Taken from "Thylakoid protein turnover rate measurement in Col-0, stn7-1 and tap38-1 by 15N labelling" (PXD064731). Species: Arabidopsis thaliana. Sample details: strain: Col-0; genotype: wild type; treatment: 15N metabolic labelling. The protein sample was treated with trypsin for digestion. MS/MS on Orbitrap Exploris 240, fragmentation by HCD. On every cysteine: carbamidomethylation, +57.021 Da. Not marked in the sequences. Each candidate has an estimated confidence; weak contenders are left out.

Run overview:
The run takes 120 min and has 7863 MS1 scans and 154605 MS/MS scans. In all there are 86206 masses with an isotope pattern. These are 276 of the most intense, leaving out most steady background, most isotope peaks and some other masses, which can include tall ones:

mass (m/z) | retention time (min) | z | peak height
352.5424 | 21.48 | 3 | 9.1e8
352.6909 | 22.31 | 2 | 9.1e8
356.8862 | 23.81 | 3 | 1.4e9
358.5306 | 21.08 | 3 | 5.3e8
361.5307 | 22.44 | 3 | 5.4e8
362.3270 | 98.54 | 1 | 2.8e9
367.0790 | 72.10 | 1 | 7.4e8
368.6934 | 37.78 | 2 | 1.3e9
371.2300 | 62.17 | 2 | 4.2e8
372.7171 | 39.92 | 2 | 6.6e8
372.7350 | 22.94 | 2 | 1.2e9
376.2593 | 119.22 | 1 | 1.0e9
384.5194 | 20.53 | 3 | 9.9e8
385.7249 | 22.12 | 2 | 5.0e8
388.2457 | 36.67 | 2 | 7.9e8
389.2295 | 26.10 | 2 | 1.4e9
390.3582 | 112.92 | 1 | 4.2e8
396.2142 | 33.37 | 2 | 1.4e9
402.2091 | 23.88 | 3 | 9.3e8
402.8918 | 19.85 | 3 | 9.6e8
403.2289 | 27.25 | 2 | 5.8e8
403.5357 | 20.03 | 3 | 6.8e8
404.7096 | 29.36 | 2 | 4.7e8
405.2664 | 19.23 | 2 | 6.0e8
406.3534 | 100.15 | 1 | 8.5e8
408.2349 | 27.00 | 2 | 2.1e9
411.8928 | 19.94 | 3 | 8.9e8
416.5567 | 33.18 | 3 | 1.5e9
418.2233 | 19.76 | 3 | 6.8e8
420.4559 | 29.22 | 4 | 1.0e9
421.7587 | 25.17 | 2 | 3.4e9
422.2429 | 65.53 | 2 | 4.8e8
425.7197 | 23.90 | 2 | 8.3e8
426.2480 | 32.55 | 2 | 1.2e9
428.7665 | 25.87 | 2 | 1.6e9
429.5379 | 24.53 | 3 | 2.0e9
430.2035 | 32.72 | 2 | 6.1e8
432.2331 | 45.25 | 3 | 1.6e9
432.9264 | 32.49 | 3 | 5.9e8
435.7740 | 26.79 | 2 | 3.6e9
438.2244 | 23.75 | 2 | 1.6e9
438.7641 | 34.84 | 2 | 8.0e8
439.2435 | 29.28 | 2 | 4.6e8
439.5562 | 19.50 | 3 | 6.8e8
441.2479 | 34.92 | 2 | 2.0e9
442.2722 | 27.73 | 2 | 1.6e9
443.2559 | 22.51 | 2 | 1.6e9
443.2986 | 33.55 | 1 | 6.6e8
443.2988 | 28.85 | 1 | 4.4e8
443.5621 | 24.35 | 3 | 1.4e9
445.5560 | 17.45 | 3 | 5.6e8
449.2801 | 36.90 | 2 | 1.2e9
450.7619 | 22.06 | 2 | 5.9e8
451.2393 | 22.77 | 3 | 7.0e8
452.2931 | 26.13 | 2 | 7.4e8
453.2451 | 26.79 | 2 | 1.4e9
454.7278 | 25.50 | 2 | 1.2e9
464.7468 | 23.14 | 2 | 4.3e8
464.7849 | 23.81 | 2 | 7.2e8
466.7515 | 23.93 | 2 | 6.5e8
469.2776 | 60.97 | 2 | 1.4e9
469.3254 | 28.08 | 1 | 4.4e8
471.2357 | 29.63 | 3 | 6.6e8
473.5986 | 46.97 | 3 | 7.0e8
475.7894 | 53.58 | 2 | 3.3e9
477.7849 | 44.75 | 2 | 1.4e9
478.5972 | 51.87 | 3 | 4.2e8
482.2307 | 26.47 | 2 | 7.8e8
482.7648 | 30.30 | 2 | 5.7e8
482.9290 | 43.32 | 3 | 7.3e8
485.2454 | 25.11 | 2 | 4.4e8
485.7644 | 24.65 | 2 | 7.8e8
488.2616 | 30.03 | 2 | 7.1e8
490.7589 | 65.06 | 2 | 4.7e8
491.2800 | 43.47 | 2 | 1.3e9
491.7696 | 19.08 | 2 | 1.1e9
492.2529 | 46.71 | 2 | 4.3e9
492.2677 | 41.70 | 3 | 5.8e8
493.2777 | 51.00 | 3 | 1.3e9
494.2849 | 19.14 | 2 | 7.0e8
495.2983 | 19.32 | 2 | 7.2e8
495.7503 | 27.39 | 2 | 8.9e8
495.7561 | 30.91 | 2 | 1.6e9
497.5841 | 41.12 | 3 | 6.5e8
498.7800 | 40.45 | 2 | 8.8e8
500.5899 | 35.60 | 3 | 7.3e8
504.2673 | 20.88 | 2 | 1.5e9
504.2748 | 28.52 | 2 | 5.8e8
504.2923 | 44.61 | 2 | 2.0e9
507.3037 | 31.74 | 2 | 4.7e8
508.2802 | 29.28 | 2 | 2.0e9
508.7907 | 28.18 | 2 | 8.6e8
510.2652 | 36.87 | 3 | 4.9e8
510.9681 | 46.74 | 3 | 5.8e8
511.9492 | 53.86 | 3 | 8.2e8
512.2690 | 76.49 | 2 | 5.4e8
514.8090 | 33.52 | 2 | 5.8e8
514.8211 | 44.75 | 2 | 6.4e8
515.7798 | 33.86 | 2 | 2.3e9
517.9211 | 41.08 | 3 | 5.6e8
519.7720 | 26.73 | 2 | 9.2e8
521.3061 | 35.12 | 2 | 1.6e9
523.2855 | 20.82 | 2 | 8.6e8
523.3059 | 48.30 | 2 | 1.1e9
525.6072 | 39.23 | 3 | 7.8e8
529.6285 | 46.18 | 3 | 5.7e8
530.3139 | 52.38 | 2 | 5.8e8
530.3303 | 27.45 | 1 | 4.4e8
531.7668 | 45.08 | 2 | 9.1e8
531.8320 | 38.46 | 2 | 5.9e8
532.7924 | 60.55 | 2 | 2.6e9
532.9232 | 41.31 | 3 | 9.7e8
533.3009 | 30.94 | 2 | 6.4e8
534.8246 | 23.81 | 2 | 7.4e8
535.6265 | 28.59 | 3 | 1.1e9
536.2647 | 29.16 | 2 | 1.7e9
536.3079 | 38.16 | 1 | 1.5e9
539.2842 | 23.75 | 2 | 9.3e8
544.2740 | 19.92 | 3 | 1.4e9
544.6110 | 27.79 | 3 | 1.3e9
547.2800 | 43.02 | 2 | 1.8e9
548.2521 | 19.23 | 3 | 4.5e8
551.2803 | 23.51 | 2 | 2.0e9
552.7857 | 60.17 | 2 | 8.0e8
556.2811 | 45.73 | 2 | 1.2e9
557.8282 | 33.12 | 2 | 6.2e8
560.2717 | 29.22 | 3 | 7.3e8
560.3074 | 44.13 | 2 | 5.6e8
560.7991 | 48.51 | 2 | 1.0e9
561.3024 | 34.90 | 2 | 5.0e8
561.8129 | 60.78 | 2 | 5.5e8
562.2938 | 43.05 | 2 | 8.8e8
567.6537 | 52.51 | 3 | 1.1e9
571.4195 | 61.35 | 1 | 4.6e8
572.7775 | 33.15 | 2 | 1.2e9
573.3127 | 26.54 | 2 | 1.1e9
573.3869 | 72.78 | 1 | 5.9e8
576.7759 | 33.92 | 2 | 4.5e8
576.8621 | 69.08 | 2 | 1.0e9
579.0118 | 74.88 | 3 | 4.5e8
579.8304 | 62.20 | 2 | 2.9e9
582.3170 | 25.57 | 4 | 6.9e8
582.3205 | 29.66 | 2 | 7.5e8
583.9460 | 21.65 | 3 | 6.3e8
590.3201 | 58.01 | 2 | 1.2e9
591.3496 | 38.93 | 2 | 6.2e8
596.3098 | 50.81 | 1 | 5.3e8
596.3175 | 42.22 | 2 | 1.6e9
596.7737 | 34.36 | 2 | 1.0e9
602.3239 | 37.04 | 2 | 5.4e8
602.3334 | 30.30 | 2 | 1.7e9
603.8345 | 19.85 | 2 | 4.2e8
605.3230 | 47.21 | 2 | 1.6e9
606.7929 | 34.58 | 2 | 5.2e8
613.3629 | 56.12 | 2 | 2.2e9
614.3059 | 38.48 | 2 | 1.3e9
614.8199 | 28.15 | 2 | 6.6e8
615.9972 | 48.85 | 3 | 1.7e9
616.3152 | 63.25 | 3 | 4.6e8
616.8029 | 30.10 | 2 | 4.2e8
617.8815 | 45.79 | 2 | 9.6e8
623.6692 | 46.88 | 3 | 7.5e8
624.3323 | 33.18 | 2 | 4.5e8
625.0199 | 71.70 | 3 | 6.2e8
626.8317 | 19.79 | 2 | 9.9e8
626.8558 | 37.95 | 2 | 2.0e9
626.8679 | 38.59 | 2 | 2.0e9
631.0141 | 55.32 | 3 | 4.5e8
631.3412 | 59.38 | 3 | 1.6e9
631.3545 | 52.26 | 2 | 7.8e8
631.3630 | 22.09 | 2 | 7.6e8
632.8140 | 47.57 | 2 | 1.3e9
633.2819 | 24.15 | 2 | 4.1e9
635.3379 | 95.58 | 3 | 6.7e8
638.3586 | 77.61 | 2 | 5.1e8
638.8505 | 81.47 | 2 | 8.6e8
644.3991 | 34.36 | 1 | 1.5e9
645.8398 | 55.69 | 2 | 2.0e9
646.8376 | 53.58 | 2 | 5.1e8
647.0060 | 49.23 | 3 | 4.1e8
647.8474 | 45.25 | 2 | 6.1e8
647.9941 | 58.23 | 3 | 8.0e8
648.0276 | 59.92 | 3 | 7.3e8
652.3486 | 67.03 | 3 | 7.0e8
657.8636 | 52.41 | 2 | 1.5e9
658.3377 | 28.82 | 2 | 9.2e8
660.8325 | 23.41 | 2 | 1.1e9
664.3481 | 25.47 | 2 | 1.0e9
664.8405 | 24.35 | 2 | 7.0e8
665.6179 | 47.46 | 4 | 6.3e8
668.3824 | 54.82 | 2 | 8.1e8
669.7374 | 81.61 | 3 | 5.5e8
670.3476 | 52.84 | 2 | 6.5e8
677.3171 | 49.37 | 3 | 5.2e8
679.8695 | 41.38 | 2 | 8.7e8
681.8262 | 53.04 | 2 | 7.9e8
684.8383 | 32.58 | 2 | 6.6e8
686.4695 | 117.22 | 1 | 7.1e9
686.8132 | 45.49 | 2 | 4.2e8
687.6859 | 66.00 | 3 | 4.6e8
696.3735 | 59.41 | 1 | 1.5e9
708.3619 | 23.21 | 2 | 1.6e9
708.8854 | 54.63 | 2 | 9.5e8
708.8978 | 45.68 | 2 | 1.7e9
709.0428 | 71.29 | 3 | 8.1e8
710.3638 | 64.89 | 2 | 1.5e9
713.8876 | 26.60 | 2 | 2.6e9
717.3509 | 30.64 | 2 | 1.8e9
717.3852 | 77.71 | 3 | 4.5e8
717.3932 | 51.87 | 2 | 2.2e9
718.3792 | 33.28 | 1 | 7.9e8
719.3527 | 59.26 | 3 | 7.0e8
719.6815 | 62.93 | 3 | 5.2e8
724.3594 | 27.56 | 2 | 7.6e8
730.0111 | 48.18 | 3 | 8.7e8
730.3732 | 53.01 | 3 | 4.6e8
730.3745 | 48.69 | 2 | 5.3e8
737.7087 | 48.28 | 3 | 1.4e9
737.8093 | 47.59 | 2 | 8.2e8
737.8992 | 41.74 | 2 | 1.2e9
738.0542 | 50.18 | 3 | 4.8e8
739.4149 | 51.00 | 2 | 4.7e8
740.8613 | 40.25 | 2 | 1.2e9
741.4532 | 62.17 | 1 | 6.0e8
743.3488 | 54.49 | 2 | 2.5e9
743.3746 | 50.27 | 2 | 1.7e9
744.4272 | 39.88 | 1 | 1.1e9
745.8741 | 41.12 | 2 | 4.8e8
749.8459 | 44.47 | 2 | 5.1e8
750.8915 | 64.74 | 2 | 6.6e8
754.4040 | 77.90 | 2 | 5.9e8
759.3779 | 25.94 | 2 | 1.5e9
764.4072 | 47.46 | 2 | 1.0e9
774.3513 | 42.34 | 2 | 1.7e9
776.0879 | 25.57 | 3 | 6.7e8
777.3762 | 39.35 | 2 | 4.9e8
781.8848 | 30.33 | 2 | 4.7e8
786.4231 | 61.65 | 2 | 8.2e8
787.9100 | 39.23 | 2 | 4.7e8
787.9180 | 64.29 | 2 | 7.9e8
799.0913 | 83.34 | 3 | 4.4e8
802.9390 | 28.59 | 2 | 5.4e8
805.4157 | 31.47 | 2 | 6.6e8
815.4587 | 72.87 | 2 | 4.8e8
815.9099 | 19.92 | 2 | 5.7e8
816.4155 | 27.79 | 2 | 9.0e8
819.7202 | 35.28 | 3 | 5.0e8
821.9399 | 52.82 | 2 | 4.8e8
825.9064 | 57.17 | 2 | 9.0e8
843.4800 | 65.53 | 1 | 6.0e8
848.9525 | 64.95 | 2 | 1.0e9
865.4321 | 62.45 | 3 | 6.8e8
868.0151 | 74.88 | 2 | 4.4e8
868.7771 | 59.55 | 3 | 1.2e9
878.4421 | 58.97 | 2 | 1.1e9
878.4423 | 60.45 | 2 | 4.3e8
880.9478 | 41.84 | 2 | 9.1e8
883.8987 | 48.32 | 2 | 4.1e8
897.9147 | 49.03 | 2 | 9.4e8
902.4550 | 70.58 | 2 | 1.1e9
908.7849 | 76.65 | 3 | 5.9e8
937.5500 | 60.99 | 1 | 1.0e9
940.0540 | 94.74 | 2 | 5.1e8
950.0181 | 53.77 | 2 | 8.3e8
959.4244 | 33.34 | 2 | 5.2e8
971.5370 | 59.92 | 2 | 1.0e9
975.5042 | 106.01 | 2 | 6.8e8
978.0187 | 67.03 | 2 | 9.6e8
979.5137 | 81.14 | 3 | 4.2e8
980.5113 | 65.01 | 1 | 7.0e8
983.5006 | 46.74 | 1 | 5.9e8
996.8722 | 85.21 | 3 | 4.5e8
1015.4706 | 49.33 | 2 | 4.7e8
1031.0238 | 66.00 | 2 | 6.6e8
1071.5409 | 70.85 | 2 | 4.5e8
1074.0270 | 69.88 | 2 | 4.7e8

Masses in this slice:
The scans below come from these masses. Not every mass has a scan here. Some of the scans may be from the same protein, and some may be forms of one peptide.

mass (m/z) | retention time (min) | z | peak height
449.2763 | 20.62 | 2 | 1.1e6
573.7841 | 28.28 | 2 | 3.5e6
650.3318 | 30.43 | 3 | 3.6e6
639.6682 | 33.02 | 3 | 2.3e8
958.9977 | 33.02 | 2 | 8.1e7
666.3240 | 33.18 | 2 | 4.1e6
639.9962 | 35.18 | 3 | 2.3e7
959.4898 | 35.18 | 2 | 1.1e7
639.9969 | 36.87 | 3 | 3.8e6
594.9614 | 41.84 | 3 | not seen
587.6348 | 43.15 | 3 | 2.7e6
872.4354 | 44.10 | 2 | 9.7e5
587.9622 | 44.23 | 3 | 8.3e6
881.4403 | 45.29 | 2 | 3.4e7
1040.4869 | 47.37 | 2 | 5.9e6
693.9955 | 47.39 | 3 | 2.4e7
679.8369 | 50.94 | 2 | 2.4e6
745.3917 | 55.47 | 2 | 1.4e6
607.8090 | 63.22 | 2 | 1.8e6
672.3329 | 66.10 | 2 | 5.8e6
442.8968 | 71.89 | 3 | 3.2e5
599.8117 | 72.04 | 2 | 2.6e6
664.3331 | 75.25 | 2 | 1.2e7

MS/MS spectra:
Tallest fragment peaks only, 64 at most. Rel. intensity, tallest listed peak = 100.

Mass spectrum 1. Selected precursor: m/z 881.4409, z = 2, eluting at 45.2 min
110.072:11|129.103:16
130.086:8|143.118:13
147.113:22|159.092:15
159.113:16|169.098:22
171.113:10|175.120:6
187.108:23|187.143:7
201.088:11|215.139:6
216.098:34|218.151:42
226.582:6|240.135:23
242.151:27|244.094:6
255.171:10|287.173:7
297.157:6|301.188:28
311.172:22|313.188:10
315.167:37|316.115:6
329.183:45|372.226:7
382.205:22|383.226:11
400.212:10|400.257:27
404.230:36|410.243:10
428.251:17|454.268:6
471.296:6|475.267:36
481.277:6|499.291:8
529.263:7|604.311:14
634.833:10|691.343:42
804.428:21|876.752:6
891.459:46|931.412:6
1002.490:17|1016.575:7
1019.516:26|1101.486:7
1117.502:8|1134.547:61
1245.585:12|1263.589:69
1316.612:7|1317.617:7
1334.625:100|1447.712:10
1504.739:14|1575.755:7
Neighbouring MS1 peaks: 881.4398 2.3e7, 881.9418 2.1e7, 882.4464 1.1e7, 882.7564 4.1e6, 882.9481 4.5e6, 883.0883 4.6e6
Fragment assignments: 129.103 y1-H2O; 130.086 y1-NH3; 143.118 internal-GL-CO; 147.113 y1; 159.092 W immonium; 159.113 a2; 169.098 b2-H2O; 171.113 internal-GL; 187.108 b2; 201.088 internal-AE; 216.098 internal-QS; 218.151 y2; 240.135 b3-H2O; 242.151 internal-AGL; 244.094 internal-N[Deamidated]Q; 287.173 a4; 297.157 b4-H2O; 311.172 internal-QSL-H2O; 313.188 internal-AGLA; 315.167 b4; 316.115 internal-AEN[Deamidated]; 329.183 internal-QSL; 400.257 a5; 404.230 y3; 410.243 b5-H2O; 428.251 b5; 471.296 a6; 475.267 y4; 481.277 b6-H2O; 499.291 b6; 604.311 y5; 691.343 y6; 804.428 y7; 891.459 y8; 1002.490 y9-NH3; 1019.516 y9; 1134.547 y10; 1245.585 y11-H2O; 1263.589 y11; 1316.612 y12-H2O; 1317.617 y12-H2O iso1; 1334.625 y12; 1447.712 y13; 1504.739 y14; 1575.755 y15
Putative peptide: VSAGLAEN[Deamidated]QSLSEAWAK (98%)
Protein: Photosystem II CP47 reaction center protein (psbB, P56777)

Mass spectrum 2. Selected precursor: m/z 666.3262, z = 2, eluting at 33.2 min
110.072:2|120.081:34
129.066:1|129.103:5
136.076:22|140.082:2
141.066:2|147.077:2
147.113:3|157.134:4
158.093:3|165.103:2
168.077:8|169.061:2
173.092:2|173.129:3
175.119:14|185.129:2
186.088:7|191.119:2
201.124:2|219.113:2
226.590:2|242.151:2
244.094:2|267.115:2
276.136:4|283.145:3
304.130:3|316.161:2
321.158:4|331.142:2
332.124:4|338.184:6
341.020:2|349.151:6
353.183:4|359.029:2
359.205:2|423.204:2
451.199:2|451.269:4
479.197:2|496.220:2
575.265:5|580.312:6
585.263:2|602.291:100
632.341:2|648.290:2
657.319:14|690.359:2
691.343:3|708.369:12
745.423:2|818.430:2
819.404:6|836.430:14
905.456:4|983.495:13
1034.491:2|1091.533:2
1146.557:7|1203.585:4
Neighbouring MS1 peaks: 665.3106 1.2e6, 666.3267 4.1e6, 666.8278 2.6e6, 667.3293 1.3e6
Fragment assignments: 120.081 F immonium; 136.076 Y immonium; 158.093 a2; 168.077 b2-H2O; 169.061 b2-NH3; 175.119 y1; 186.088 b2; 276.136 internal-FQ; 321.158 a3; 331.142 b3-H2O; 332.124 b3-NH3; 338.184 y2; 349.151 b3; 451.269 y3; 479.197 b4-NH3; 496.220 b4; 580.312 y4; 602.291 y9^2+; 657.319 p-H2O^2+; 690.359 y5-H2O; 691.343 y5-NH3; 708.369 y5; 819.404 y6-NH3; 836.430 y6; 983.495 y7; 1146.557 y8; 1203.585 y9
Putative peptide: QGYFQQEIYR (99%)
Protein: Photosystem II CP47 reaction center protein (psbB, P56777)

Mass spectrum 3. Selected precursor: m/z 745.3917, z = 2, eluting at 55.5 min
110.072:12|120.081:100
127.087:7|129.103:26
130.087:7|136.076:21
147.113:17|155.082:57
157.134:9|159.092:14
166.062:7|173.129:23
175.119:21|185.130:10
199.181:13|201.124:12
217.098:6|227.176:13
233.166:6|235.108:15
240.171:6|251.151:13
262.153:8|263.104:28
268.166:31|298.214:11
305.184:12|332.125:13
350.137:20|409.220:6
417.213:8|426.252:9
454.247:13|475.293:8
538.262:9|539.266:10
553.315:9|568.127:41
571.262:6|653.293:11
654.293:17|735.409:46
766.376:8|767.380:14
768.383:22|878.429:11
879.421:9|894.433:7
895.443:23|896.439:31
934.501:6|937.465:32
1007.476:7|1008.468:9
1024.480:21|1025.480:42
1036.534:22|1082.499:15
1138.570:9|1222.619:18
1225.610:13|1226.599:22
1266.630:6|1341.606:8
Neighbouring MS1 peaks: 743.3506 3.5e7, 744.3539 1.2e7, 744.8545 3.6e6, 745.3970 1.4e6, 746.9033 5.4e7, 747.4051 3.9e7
Fragment assignments: 127.087 a2; 129.103 y1-H2O; 130.087 y1-NH3; 136.076 Y immonium; 147.113 y1; 155.082 b2; 159.092 W immonium; 240.171 a3; 268.166 b3; 305.184 y3; 426.252 a4; 454.247 b4; 475.293 y5; 553.315 b5; 735.409 y7; 937.465 y9; 1036.534 y10; 1222.619 y11
Putative peptide: PGIWVSDPYGLTGK (99%)
Protein: Photosystem II CP47 reaction center protein (psbB, P56777)

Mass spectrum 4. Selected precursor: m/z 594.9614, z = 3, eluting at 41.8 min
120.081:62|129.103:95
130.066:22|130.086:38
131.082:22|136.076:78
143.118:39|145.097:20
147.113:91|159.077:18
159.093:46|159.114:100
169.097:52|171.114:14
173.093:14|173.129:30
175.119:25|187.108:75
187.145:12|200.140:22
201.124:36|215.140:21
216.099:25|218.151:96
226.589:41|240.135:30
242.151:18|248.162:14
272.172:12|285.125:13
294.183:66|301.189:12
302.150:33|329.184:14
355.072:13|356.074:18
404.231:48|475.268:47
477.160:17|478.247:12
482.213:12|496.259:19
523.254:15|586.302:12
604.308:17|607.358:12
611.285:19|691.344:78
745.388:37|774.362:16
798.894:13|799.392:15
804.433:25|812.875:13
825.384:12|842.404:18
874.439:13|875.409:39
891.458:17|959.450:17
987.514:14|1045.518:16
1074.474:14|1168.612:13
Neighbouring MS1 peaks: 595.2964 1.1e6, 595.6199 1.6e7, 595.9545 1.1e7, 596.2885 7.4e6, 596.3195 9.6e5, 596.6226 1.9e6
Compared with scan 1, this peptide measures about 21.00 Da heavier. The peaks in common include that scan's y1, y2, y3, y4, y5, y6, y7 and y8.
Fragment assignments: 129.103 y1-H2O; 130.086 y1-NH3; 131.082 internal-SA-CO; 143.118 internal-GL-CO; 147.113 y1; 159.077 internal-SA; 159.093 W immonium; 159.114 a2; 169.097 b2-H2O; 171.114 internal-GL; 187.108 b2; 200.140 y2-H2O; 201.124 y2-NH3; 216.099 internal-QS; 218.151 y2; 240.135 b3-H2O; 242.151 internal-AGL; 329.184 internal-QSL; 404.231 y3; 475.268 y4; 586.302 y5-H2O; 604.308 y5; 691.344 y6; 798.894 y15^2+; 799.392 y15^2+ iso1; 804.433 y7; 842.404 y16^2+; 874.439 y8-NH3; 891.458 y8
Putative peptide: VSAGLAENQSLSEAWAK with a sodium ion in place of a proton (+21.982 Da) (unlocalised) (90%)
Protein: Photosystem II CP47 reaction center protein (psbB, P56777)

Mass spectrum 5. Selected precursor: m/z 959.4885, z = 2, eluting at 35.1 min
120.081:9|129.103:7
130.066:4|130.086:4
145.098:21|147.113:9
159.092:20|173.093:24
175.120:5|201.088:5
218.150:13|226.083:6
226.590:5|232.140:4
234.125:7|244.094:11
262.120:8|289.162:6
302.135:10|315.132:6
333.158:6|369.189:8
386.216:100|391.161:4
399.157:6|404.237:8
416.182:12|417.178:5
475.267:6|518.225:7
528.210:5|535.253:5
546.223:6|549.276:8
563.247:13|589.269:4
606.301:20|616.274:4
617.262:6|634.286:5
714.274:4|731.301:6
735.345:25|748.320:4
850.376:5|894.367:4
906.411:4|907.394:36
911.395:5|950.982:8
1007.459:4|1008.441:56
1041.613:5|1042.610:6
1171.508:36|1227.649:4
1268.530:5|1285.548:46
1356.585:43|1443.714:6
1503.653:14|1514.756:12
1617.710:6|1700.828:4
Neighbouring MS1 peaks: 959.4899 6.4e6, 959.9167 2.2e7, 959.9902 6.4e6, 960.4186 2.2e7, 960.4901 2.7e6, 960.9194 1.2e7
Fragment assignments: 129.103 y1-H2O; 130.086 y1-NH3; 147.113 y1; 159.092 W immonium; 218.150 y2; 404.237 y3; 475.267 y4; 950.982 p-NH3^2+; 1227.649 b12; 1443.714 b14; 1514.756 b15; 1700.828 b16
Putative peptide: RVSAGLAENQ[Deamidated]SLSEAWAK (40%); else RVSAGLAEN[Deamidated]QSLSEAWAK (15%); else none of these (45%)
Protein: Photosystem II CP47 reaction center protein (psbB, P56777), if the peptide is right

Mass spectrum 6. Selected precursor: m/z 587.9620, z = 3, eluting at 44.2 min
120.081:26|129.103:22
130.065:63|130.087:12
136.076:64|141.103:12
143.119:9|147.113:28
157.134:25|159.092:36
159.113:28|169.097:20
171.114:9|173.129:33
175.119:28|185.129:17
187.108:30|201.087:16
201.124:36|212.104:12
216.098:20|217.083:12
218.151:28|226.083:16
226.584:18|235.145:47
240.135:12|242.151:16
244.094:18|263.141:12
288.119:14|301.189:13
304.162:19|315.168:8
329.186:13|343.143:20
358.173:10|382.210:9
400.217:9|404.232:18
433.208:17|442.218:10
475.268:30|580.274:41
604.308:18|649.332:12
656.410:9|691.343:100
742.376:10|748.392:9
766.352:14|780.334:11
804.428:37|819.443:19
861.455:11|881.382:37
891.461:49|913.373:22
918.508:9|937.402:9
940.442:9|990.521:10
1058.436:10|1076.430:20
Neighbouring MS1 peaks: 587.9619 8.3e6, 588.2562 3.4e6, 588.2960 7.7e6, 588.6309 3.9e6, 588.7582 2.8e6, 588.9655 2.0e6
Same neutral mass as scan 1, in a different charge state. A modification may sit on another residue here, which would move the fragments between the two sites. Shared peaks include scan 1's y1, y2, y3, y4, y5, y6, y7 and y8.
Fragment assignments: 129.103 y1-H2O; 130.087 y1-NH3; 147.113 y1; 159.092 W immonium; 159.113 a2; 169.097 b2-H2O; 187.108 b2; 201.124 y2-NH3; 216.098 internal-SAG; 218.151 y2; 240.135 b3-H2O; 242.151 internal-AGL; 288.119 internal-SEA; 315.168 b4; 329.186 internal-SAGL; 404.232 y3; 475.268 y4; 604.308 y5; 691.343 y6; 742.376 b8; 804.428 y7; 891.461 y8; 940.442 b10-H2O
Putative peptide: VSAGLAENQ[Deamidated]SLSEAWAK (65%); else VSAGLAENQSLSEAWAK via the M+1 peak (15%); else VSAGLAEN[Deamidated]QSLSEAWAK (15%)
Protein: Photosystem II CP47 reaction center protein (psbB, P56777)

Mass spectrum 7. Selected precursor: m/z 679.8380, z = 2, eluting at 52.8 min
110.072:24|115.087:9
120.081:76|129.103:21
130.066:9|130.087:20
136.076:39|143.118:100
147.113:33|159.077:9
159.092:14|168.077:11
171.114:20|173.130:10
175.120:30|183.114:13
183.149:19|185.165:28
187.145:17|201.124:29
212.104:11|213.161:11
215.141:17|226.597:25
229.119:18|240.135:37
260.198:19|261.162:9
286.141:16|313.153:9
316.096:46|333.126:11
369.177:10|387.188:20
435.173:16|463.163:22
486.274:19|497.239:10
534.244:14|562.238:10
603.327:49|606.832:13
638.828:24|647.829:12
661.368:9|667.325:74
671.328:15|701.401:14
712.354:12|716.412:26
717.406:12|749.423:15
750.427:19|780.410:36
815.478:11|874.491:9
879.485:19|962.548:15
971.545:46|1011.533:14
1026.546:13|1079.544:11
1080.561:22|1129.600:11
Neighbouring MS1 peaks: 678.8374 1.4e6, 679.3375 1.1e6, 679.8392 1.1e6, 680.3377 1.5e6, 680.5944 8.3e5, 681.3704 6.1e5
Fragment assignments: 120.081 F immonium; 168.077 b2-H2O; 175.120 y1; 316.096 b3-NH3; 333.126 b3; 463.163 b4-NH3; 562.238 b5-NH3; 603.327 y5-CH4SO; 667.325 y5; 671.328 p-NH3^2+; 716.412 y6-CH4SO; 780.410 y6; 815.478 y7-CH4SO; 879.485 y7; 962.548 y8-CH4SO; 1026.546 y8
Putative peptide: QGM[Oxidation]FVIPFM[Oxidation]TR (99%)
Protein: Photosystem II CP47 reaction center protein (psbB, P56777)

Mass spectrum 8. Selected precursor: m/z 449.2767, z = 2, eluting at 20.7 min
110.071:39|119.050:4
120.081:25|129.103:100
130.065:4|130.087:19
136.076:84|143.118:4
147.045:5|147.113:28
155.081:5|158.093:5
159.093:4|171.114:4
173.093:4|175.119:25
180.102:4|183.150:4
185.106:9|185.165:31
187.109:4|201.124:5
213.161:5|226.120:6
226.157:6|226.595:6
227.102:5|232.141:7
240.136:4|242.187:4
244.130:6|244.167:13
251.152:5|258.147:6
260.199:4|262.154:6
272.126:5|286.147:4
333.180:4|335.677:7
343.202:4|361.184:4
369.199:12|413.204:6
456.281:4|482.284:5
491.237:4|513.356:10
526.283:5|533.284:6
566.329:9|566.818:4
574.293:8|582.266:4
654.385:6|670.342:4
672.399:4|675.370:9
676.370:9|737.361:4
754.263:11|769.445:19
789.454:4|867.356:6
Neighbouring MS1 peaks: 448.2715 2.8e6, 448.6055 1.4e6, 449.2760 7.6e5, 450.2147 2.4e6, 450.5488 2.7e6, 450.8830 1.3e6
Fragment assignments: 129.103 y1-H2O; 130.087 y1-NH3; 147.113 y1; 226.157 b2; 244.167 y2; 654.385 b6; 672.399 y6; 769.445 y7
Putative peptide: KPSLDLPK (45%); else none of these (55%)
Protein: Photosystem II CP47 reaction center protein (psbB, P56777), if the peptide is right

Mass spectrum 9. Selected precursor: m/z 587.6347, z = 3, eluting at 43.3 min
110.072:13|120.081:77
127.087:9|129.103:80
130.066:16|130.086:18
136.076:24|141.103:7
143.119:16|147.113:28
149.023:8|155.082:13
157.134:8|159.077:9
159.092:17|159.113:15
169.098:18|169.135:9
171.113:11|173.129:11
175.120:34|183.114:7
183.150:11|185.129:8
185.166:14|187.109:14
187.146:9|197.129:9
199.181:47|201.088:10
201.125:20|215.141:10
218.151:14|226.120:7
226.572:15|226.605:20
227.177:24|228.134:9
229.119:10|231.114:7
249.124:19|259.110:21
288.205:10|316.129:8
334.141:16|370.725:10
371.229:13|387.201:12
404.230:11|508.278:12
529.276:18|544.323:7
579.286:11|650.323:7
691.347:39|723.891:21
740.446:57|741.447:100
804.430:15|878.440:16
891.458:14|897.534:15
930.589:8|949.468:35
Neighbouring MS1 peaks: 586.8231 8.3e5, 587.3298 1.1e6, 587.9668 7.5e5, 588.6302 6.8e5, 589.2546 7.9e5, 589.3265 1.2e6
Compared with scan 1, this peptide measures about 0.98 Da lighter. Recurring here: scan 1's b2, y1, y2, y3, y6, y7 and y8.
Fragment assignments: 129.103 y1-H2O; 130.086 y1-NH3; 147.113 y1; 159.092 W immonium; 159.113 a2; 169.098 b2-H2O; 187.109 b2; 201.125 y2-NH3; 218.151 y2; 387.201 y3-NH3; 404.230 y3; 691.347 y6; 804.430 y7; 891.458 y8
Putative peptide: VSAGLAENQSLSEAWAK (90%)
Protein: Photosystem II CP47 reaction center protein (psbB, P56777)

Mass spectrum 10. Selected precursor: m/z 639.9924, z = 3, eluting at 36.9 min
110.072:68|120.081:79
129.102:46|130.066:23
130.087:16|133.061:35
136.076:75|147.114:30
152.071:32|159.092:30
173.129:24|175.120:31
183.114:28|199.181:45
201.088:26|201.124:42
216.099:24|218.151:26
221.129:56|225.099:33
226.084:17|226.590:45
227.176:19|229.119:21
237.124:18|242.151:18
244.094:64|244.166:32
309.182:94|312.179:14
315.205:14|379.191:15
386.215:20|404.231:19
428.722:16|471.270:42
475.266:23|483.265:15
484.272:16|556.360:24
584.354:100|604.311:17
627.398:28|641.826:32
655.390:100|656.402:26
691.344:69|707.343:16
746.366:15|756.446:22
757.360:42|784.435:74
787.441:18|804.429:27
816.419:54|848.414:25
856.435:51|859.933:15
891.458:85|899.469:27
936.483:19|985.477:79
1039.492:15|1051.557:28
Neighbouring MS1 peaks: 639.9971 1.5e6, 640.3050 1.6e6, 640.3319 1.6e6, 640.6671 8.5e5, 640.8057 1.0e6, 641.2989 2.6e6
Relative to scan 1, this peptide measures about 156.09 Da heavier. The peaks in common include scan 1's y1, y2, y3, y4, y5, y6, y7 and y8. Moved by the same mass: that scan's b6 to 655.390 (b7 here).
Fragment assignments: 120.081 b2-NH3^2+; 129.102 y1-H2O; 130.087 y1-NH3; 147.114 y1; 159.092 W immonium; 201.124 y2-NH3; 216.099 internal-SAG; 218.151 y2; 242.151 internal-AGL; 404.231 y3; 471.270 b5; 475.266 y4; 556.360 a6; 584.354 b6; 604.311 y5; 627.398 a7; 655.390 b7; 691.344 y6; 784.435 b8; 804.429 y7; 891.458 y8; 899.469 b9
Putative peptide: RVSAGLAEN[Deamidated]QSLSEAWAK (90%); else RVSAGLAENQ[Deamidated]SLSEAWAK (5%)
Protein: Photosystem II CP47 reaction center protein (psbB, P56777)

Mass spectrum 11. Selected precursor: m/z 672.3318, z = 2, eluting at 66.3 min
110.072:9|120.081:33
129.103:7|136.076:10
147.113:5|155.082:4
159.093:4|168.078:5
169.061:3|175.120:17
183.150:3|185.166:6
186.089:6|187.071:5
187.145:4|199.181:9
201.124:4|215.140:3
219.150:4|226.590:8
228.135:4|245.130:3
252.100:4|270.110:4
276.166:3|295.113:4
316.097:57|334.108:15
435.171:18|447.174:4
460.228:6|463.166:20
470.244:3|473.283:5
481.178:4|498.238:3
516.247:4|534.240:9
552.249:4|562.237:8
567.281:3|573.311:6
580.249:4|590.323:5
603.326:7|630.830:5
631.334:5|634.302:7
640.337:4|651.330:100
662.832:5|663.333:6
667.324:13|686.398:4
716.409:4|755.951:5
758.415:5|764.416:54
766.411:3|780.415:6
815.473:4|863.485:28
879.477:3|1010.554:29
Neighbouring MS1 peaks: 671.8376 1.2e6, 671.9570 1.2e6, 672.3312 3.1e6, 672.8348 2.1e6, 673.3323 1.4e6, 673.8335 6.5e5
Fragment assignments: 120.081 F immonium; 169.061 b2-H2O; 175.120 y1; 187.071 b2; 245.130 internal-PF; 270.110 b3-CH4SO; 276.166 y2; 295.113 internal-M[Oxidation]F; 316.097 b3-H2O; 334.108 b3; 463.166 b4-H2O; 481.178 b4; 516.247 b5-CH4SO; 552.249 a5; 562.237 b5-H2O; 580.249 b5; 634.302 y5-NH3; 651.330 y5; 764.416 y6; 863.485 y7; 1010.554 y8
Putative peptide: Q[Deamidated]GM[Oxidation]FVIPFMTR (99%)
Protein: Photosystem II CP47 reaction center protein (psbB, P56777)

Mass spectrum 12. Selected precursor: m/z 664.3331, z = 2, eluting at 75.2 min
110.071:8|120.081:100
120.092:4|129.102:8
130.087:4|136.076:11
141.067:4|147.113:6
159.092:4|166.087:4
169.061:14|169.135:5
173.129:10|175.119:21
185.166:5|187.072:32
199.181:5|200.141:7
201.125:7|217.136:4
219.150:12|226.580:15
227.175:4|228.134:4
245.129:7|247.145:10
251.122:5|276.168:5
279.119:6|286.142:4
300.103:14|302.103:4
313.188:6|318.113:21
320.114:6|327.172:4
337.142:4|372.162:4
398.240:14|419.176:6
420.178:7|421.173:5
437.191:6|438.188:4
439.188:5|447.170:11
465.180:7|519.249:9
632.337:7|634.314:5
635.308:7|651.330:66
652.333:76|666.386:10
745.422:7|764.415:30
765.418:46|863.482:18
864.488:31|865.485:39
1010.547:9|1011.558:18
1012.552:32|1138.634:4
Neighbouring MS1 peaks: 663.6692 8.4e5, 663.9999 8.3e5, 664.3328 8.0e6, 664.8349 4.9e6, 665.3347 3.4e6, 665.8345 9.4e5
Against scan 11, the neutral mass is about 16.00 Da lighter. Recurring here: that scan's b2, y1, y2, y5, y6, y7 and y8. Shifted by that mass: scan 11's b3 to 318.113, b4 to 465.180.
Fragment assignments: 120.081 F immonium; 169.061 b2-H2O; 175.119 y1; 187.072 b2; 217.136 internal-PF-CO; 219.150 internal-FV-CO; 245.129 internal-PF; 247.145 internal-FV; 251.122 internal-MF-CO; 276.168 y2; 279.119 internal-MF; 300.103 b3-H2O; 318.113 b3; 447.170 b4-H2O; 465.180 b4; 651.330 y5; 764.415 y6; 863.482 y7; 1010.547 y8
Putative peptide: Q[Deamidated]GMFVIPFMTR (99%)
Protein: Photosystem II CP47 reaction center protein (psbB, P56777)

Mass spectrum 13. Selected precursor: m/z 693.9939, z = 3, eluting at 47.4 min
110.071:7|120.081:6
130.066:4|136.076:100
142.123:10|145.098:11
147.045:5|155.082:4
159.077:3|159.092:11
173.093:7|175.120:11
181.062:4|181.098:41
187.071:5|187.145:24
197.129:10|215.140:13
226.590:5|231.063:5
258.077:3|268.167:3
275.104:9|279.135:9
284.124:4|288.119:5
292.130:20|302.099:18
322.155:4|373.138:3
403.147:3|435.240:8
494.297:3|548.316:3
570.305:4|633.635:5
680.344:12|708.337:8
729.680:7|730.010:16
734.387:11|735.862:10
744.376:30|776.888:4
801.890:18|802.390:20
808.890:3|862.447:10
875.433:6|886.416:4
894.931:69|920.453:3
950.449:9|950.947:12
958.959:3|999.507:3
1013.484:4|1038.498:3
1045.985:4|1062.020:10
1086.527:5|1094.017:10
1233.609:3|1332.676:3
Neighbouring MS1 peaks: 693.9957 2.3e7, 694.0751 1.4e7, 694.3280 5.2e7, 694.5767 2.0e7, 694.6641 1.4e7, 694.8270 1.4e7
Fragment assignments: 120.081 F immonium; 136.076 Y immonium; 159.092 W immonium; 175.120 y1; 275.104 b2-NH3; 292.130 b2; 570.305 y8^2+; 680.344 y10^2+; 735.862 y11-NH3^2+; 744.376 y11^2+; 801.890 y12^2+; 802.390 y12^2+ iso1; 886.416 y13-NH3^2+; 894.931 y13^2+; 950.449 y14-NH3^2+; 950.947 y14-NH3^2+ iso1; 958.959 y14^2+
Putative peptide: YQWDQGYFQQEIYRR (98%)
Protein: Photosystem II CP47 reaction center protein (psbB, P56777)

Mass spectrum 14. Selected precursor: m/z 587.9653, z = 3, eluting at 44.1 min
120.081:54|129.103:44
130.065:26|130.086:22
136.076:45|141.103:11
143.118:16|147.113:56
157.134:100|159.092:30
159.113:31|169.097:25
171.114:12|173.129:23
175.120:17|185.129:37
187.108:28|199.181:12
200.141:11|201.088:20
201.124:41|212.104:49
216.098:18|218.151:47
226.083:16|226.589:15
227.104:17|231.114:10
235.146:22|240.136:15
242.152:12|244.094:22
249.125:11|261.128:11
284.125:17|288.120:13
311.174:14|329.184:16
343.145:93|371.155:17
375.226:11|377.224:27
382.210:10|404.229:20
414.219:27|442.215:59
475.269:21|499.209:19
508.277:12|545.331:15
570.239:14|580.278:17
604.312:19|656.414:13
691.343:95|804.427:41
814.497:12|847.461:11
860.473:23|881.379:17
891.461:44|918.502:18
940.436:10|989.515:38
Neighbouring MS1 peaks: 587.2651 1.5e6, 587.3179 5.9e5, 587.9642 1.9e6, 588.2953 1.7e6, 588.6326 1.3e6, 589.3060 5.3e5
Fragment assignments: 129.103 y1-H2O; 130.086 y1-NH3; 147.113 y1; 159.092 W immonium; 159.113 a2; 169.097 b2-H2O; 187.108 b2; 200.141 y2-H2O; 201.124 y2-NH3; 216.098 internal-SAG; 218.151 y2; 240.136 b3-H2O; 242.152 internal-AGL; 288.120 internal-SEA; 311.174 internal-QSL-H2O; 329.184 internal-QSL; 404.229 y3; 475.269 y4; 604.312 y5; 691.343 y6; 804.427 y7; 891.461 y8; 940.436 b10-NH3
Putative peptide: VSAGLAENQSLSEAWAK via the M+1 peak (60%); else VSAGLAEN[Deamidated]QSLSEAWAK (15%); else VSAGLAENQ[Deamidated]SLSEAWAK (10%)
Protein: Photosystem II CP47 reaction center protein (psbB, P56777)

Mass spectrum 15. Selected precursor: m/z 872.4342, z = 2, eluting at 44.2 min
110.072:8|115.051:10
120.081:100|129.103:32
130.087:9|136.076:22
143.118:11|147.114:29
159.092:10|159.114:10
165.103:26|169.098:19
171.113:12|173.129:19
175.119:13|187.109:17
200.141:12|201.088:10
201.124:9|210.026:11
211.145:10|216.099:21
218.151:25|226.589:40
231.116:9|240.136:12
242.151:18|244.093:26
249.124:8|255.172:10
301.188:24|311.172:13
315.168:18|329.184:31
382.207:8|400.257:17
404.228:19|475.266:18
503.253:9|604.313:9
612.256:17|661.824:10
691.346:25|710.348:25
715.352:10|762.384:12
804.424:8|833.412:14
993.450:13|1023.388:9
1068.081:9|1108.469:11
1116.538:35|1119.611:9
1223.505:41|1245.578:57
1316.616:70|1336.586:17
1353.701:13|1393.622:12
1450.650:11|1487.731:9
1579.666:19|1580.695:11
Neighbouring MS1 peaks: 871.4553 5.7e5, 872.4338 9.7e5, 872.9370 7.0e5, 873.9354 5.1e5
Compared with scan 9, the neutral mass is about 17.03 Da lighter. Recurring here: scan 9's b2, y1, y2, y3, y6 and y7.
Fragment assignments: 129.103 y1-H2O; 130.087 y1-NH3; 147.114 y1; 159.092 W immonium; 159.114 a2; 169.098 b2-H2O; 187.109 b2; 200.141 y2-H2O; 201.124 y2-NH3; 216.099 internal-SAG; 218.151 y2; 240.136 b3-H2O; 242.151 internal-AGL; 311.172 internal-QSL-H2O; 315.168 b4; 329.184 internal-QSL; 404.228 y3; 475.266 y4; 604.313 y5; 691.346 y6; 715.352 y13^2+; 804.424 y7; 1116.538 y10; 1245.578 y11; 1316.616 y12
Putative peptide: VSAGLAEN[Ammonia-loss]QSLSEAWAK (55%); else VSAGLAENQ[Ammonia-loss]SLSEAWAK (20%); else none of these (25%)
Protein: Photosystem II CP47 reaction center protein (psbB, P56777), if the peptide is right

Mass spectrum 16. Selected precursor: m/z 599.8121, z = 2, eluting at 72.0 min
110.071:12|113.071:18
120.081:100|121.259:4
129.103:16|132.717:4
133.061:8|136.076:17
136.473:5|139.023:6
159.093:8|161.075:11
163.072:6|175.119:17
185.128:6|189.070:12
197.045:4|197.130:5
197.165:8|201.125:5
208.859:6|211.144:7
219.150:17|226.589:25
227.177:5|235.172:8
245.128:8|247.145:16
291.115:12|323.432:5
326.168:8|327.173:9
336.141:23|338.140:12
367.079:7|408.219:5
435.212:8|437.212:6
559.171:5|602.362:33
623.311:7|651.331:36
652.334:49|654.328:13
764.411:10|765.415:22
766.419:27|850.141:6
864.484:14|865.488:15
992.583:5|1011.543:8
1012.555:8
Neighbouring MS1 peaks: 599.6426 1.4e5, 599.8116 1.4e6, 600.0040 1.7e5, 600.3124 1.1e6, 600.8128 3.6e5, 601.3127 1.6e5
Relative to scan 12, the neutral mass is about 129.04 Da lighter. Recurring here: scan 12's y1, y5 and y6. Shifted by that mass: scan 12's b3 to 189.070 (b2 here), b4 to 336.141 (b3 here).
Fragment assignments: 120.081 F immonium; 161.075 a2; 175.119 y1; 189.070 b2; 326.168 y5^2+; 336.141 b3; 435.212 b4; 651.331 y5; 764.411 y6
Putative peptide: GMFVIPFMTR (98%)
Protein: Photosystem II CP47 reaction center protein (psbB, P56777)

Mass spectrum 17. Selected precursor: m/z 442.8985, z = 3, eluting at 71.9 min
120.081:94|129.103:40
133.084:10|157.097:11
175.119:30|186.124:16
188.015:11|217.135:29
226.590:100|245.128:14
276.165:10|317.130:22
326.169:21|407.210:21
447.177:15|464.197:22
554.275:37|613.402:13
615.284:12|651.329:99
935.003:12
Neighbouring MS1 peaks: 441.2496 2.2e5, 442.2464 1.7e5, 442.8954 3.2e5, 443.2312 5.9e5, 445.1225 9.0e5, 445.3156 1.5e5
Relative to scan 12, the neutral mass is about 0.98 Da lighter. Shared peaks include that scan's y1, y2 and y5. Moved by the same mass: scan 12's b3 to 317.130, b4 to 464.197.
Fragment assignments: 120.081 F immonium; 175.119 y1; 217.135 internal-PF-CO; 245.128 internal-PF; 276.165 y2; 317.130 b3; 326.169 y5^2+; 407.210 y3; 447.177 b4-NH3; 464.197 b4; 554.275 y4; 651.329 y5
Putative peptide: QGMFVIPFMTR (99%)
Protein: Photosystem II CP47 reaction center protein (psbB, P56777)

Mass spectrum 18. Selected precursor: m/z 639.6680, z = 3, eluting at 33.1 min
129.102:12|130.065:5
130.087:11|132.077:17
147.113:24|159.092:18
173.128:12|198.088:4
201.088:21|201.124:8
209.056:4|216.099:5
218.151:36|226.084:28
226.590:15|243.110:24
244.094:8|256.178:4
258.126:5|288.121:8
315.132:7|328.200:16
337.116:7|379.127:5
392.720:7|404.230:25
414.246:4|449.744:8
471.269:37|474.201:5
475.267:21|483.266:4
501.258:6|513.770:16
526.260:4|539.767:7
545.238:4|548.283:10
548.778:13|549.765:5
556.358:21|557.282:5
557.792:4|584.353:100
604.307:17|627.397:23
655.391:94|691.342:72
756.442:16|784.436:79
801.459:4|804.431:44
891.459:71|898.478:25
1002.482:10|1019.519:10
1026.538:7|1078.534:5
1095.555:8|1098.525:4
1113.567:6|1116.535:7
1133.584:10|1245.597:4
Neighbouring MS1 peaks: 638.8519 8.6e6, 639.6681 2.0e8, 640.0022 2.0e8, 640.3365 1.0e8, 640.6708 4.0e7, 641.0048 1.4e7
Against scan 10, this peptide measures about 0.97 Da lighter. Shared peaks include scan 10's y1, y2, y3, y4, y5, y6, y7 and y8. Moved by the same mass: scan 10's b9 to 898.478.
Fragment assignments: 129.102 y1-H2O; 130.087 y1-NH3; 147.113 y1; 159.092 W immonium; 198.088 internal-QS-H2O; 201.088 internal-AE; 201.124 y2-NH3; 216.099 internal-QS; 218.151 y2; 226.084 internal-EN-H2O; 243.110 internal-NQ; 244.094 internal-EN; 256.178 b2; 258.126 internal-AW; 288.121 internal-SEA; 315.132 internal-AEN; 328.200 b7^2+; 392.720 b8^2+; 404.230 y3; 414.246 b4; 449.744 b9^2+; 471.269 b5; 474.201 internal-SEAW; 475.267 y4; 501.258 y9-H2O^2+; 513.770 b10^2+; 548.283 b11-H2O^2+; 548.778 b11-NH3^2+; 556.358 a6; 557.282 b11^2+; 584.353 b6; 604.307 y5; 627.397 a7; 655.391 b7; 691.342 y6; 756.442 a8; 784.436 b8; 804.431 y7; 891.459 y8; 898.478 b9; 1002.482 y9-NH3; 1019.519 y9; 1026.538 b10; 1095.555 b11-H2O; 1113.567 b11; 1116.535 y10-NH3
Putative peptide: RVSAGLAENQSLSEAWAK (99%)
Protein: Photosystem II CP47 reaction center protein (psbB, P56777)

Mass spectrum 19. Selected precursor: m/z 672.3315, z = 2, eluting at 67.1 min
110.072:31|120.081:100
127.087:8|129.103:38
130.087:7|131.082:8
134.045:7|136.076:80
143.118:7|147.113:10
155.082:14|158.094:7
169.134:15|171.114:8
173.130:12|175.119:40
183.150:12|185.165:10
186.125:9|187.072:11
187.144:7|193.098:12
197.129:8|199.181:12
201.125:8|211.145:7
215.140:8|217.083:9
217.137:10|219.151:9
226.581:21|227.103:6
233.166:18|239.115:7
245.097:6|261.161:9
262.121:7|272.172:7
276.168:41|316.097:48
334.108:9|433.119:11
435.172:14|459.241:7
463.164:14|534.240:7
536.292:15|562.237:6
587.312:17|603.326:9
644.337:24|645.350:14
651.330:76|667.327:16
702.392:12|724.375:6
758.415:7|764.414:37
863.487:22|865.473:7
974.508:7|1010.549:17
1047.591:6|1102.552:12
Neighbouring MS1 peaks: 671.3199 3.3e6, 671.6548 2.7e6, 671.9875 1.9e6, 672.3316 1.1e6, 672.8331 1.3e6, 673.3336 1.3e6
The same precursor as scan 11. The peaks in common include that scan's b2, b3, y1, y2, y5, y6, y7 and y8.
Fragment assignments: 120.081 F immonium; 158.094 y1-NH3; 175.119 y1; 183.150 internal-IP-CO; 187.072 b2; 211.145 internal-IP; 276.168 y2; 316.097 b3-H2O; 334.108 b3; 463.164 b4-H2O; 562.237 b5-H2O; 651.330 y5; 764.414 y6; 863.487 y7; 1010.549 y8
Putative peptide: Q[Deamidated]GM[Oxidation]FVIPFMTR (99%)
Protein: Photosystem II CP47 reaction center protein (psbB, P56777)

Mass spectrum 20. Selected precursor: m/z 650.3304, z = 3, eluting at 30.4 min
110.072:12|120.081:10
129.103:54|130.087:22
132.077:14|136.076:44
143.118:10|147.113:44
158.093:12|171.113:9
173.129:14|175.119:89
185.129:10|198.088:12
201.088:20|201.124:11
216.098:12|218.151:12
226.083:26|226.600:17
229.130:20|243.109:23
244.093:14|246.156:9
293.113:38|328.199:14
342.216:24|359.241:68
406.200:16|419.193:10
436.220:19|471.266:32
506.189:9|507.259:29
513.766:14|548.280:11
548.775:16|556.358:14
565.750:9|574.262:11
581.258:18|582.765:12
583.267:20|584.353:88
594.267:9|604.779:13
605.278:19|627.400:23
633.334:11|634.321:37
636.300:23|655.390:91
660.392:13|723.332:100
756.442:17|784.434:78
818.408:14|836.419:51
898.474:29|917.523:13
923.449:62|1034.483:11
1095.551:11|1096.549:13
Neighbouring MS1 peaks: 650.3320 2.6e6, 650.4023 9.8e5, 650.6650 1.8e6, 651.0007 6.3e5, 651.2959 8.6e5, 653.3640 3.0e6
Relative to scan 18, this peptide measures about 31.99 Da heavier. Shared peaks include scan 18's b6, b7, b7^2+, b8, b9, b10^2+, y1 and y2. Moved by the same mass: scan 18's y3 to 436.220, y4 to 507.259, y5 to 636.300, y6 to 723.332, y7 to 836.419.
Fragment assignments: 120.081 b2-NH3^2+; 129.103 y1-H2O; 130.087 y1-NH3; 143.118 internal-GL-CO; 147.113 y1; 171.113 internal-GL; 185.129 internal-LA; 198.088 internal-QS-H2O; 201.088 internal-AE; 201.124 y2-NH3; 216.098 internal-QS; 218.151 y2; 226.083 internal-EN-H2O; 243.109 internal-NQ; 244.093 internal-EN; 328.199 b7^2+; 419.193 y3-NH3; 436.220 y3; 471.266 b5; 506.189 internal-SEAW[Dioxidation]; 507.259 y4; 513.766 b10^2+; 548.280 b11-H2O^2+; 548.775 b11-NH3^2+; 556.358 a6; 584.353 b6; 636.300 y5; 655.390 b7; 723.332 y6; 756.442 a8; 784.434 b8; 818.408 y7-H2O; 836.419 y7; 898.474 b9; 923.449 y8; 1034.483 y9-NH3; 1095.551 b11-H2O; 1096.549 b11-NH3
Putative peptide: RVSAGLAENQSLSEAW[Dioxidation]AK (90%)
Protein: Photosystem II CP47 reaction center protein (psbB, P56777)

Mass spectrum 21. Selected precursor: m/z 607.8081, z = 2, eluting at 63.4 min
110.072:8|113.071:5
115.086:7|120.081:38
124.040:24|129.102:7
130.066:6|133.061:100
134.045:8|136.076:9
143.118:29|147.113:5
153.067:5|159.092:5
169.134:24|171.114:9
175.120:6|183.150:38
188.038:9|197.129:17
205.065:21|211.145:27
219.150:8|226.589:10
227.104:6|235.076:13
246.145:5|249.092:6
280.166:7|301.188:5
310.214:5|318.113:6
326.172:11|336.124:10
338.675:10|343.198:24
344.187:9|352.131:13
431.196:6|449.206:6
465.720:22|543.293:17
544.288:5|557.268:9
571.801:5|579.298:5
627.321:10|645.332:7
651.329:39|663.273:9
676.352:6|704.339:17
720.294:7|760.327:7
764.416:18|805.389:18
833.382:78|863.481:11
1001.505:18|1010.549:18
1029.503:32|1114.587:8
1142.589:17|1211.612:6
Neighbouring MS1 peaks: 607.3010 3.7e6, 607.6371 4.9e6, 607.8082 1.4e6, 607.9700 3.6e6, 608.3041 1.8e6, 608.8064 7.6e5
Relative to scan 16, this peptide measures about 15.99 Da heavier. Recurring here: scan 16's y1, y5, y5^2+ and y6. Shifted by that mass: that scan's b2 to 205.065, b3 to 352.131.
Fragment assignments: 120.081 F immonium; 175.120 y1; 205.065 b2; 326.172 y5^2+; 352.131 b3; 579.298 y9^2+; 651.329 y5; 764.416 y6; 863.481 y7; 1010.549 y8
Putative peptide: GM[Oxidation]FVIPFMTR (99%)
Protein: Photosystem II CP47 reaction center protein (psbB, P56777)

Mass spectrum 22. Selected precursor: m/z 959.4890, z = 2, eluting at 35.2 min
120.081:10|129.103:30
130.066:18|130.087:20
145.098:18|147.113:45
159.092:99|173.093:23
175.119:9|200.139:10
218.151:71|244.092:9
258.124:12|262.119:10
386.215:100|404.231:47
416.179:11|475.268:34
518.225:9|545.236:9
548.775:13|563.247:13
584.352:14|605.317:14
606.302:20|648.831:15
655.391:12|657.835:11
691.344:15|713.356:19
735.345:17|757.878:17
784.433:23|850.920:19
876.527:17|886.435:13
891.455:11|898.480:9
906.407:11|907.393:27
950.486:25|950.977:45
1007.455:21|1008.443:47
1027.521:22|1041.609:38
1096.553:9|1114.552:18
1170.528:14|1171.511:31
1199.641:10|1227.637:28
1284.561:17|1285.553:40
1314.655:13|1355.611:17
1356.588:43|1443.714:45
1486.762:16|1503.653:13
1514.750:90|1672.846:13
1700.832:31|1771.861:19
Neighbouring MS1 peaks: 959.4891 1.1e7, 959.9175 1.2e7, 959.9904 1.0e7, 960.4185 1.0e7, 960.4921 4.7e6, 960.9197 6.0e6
Same neutral mass as scan 10, at another charge, but 2 min earlier. A modification may sit on another residue here, which would move the fragments between the two sites. Shared peaks include that scan's b7, b8, y1, y2, y3, y4, y6 and y8.
Fragment assignments: 129.103 y1-H2O; 130.087 y1-NH3; 147.113 y1; 159.092 W immonium; 200.139 y2-H2O; 218.151 y2; 244.092 internal-EN; 258.124 internal-AW; 404.231 y3; 475.268 y4; 548.775 b11-H2O^2+; 584.352 b6; 605.317 b12-H2O^2+; 648.831 b13-H2O^2+; 655.391 b7; 657.835 b13^2+; 691.344 y6; 713.356 b14-H2O^2+; 757.878 b15^2+; 784.433 b8; 850.920 b16^2+; 886.435 b17^2+; 891.455 y8; 898.480 b9; 950.486 p-H2O^2+; 950.977 p-NH3^2+; 1027.521 b10; 1114.552 b11; 1199.641 a12; 1227.637 b12; 1443.714 b14; 1486.762 a15; 1514.750 b15; 1700.832 b16; 1771.861 b17
Putative peptide: RVSAGLAENQ[Deamidated]SLSEAWAK (98%)
Protein: Photosystem II CP47 reaction center protein (psbB, P56777)

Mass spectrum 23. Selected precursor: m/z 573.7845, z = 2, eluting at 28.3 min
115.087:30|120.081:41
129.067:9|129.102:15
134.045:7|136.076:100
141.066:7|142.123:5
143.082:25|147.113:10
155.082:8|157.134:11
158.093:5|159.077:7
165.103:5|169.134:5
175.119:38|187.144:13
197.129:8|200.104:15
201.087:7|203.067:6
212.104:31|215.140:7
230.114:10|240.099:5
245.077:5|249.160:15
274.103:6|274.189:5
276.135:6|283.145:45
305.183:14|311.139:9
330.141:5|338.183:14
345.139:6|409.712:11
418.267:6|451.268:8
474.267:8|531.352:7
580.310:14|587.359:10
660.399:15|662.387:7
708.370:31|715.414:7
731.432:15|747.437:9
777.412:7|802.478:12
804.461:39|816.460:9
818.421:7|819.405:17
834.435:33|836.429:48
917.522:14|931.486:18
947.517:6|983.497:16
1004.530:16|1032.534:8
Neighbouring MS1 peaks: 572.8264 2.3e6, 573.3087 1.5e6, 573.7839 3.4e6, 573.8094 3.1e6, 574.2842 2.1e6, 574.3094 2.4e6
Relative to scan 2, this peptide measures about 185.08 Da lighter. Shared peaks include that scan's y1, y2, y3, y4, y5, y6 and y7. Moved by the same mass: scan 2's b4 to 311.139 (b2 here).
Fragment assignments: 120.081 F immonium; 136.076 Y immonium; 158.093 y1-NH3; 175.119 y1; 276.135 internal-FQ; 283.145 a2; 311.139 b2; 338.183 y2; 409.712 y6-H2O^2+; 451.268 y3; 580.310 y4; 708.370 y5; 818.421 y6-H2O; 819.405 y6-NH3; 836.429 y6; 983.497 y7
Putative peptide: YFQQEIYR (99%)
Protein: Photosystem II CP47 reaction center protein (psbB, P56777)

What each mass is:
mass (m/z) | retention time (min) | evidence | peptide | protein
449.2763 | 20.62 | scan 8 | KPSLDLPK (only a guess) | psbB, if the peptide is right
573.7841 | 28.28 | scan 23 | YFQQEIYR | psbB
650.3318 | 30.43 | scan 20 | RVSAGLAENQSLSEAW[Dioxidation]AK | psbB
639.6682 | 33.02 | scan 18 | RVSAGLAENQSLSEAWAK | psbB
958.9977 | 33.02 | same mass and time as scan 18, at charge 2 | RVSAGLAENQSLSEAWAK | psbB
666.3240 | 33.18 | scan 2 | QGYFQQEIYR | psbB
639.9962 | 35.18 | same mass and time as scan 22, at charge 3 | RVSAGLAENQ[Deamidated]SLSEAWAK | psbB
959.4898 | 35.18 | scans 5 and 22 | RVSAGLAENQ[Deamidated]SLSEAWAK | psbB
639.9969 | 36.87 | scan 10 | RVSAGLAEN[Deamidated]QSLSEAWAK (site uncertain) | psbB
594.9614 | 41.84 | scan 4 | VSAGLAENQSLSEAWAK and a sodium ion in place of a proton (+21.982 Da), position not fixed by the fragments | psbB
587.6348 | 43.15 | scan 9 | VSAGLAENQSLSEAWAK | psbB
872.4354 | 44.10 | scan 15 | VSAGLAEN[Ammonia-loss]QSLSEAWAK (uncertain) | psbB, if the peptide is right
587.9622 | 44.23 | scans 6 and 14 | VSAGLAENQ[Deamidated]SLSEAWAK (modification uncertain) | psbB
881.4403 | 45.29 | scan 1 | VSAGLAEN[Deamidated]QSLSEAWAK | psbB
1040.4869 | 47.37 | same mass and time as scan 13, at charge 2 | YQWDQGYFQQEIYRR | psbB
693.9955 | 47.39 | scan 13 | YQWDQGYFQQEIYRR | psbB
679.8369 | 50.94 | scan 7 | QGM[Oxidation]FVIPFM[Oxidation]TR | psbB
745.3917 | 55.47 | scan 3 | PGIWVSDPYGLTGK | psbB
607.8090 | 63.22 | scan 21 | GM[Oxidation]FVIPFMTR | psbB
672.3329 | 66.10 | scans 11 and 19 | Q[Deamidated]GM[Oxidation]FVIPFMTR | psbB
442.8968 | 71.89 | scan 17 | QGMFVIPFMTR | psbB
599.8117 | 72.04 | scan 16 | GMFVIPFMTR | psbB
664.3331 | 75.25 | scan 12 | Q[Deamidated]GMFVIPFMTR | psbB

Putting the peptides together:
- Scans 1, 2, 3, 4, 6, 7, 9, 10, 11, 12, 13, 14, 16, 17, 18, 19, 20, 21, 22 and 23: 8 peptides of Photosystem II CP47 reaction center protein (psbB, P56777). These scans cover residues 58-68, 164-177 and 273-304 of its 508 residues. Scans 5, 8 and 15 may belong here too.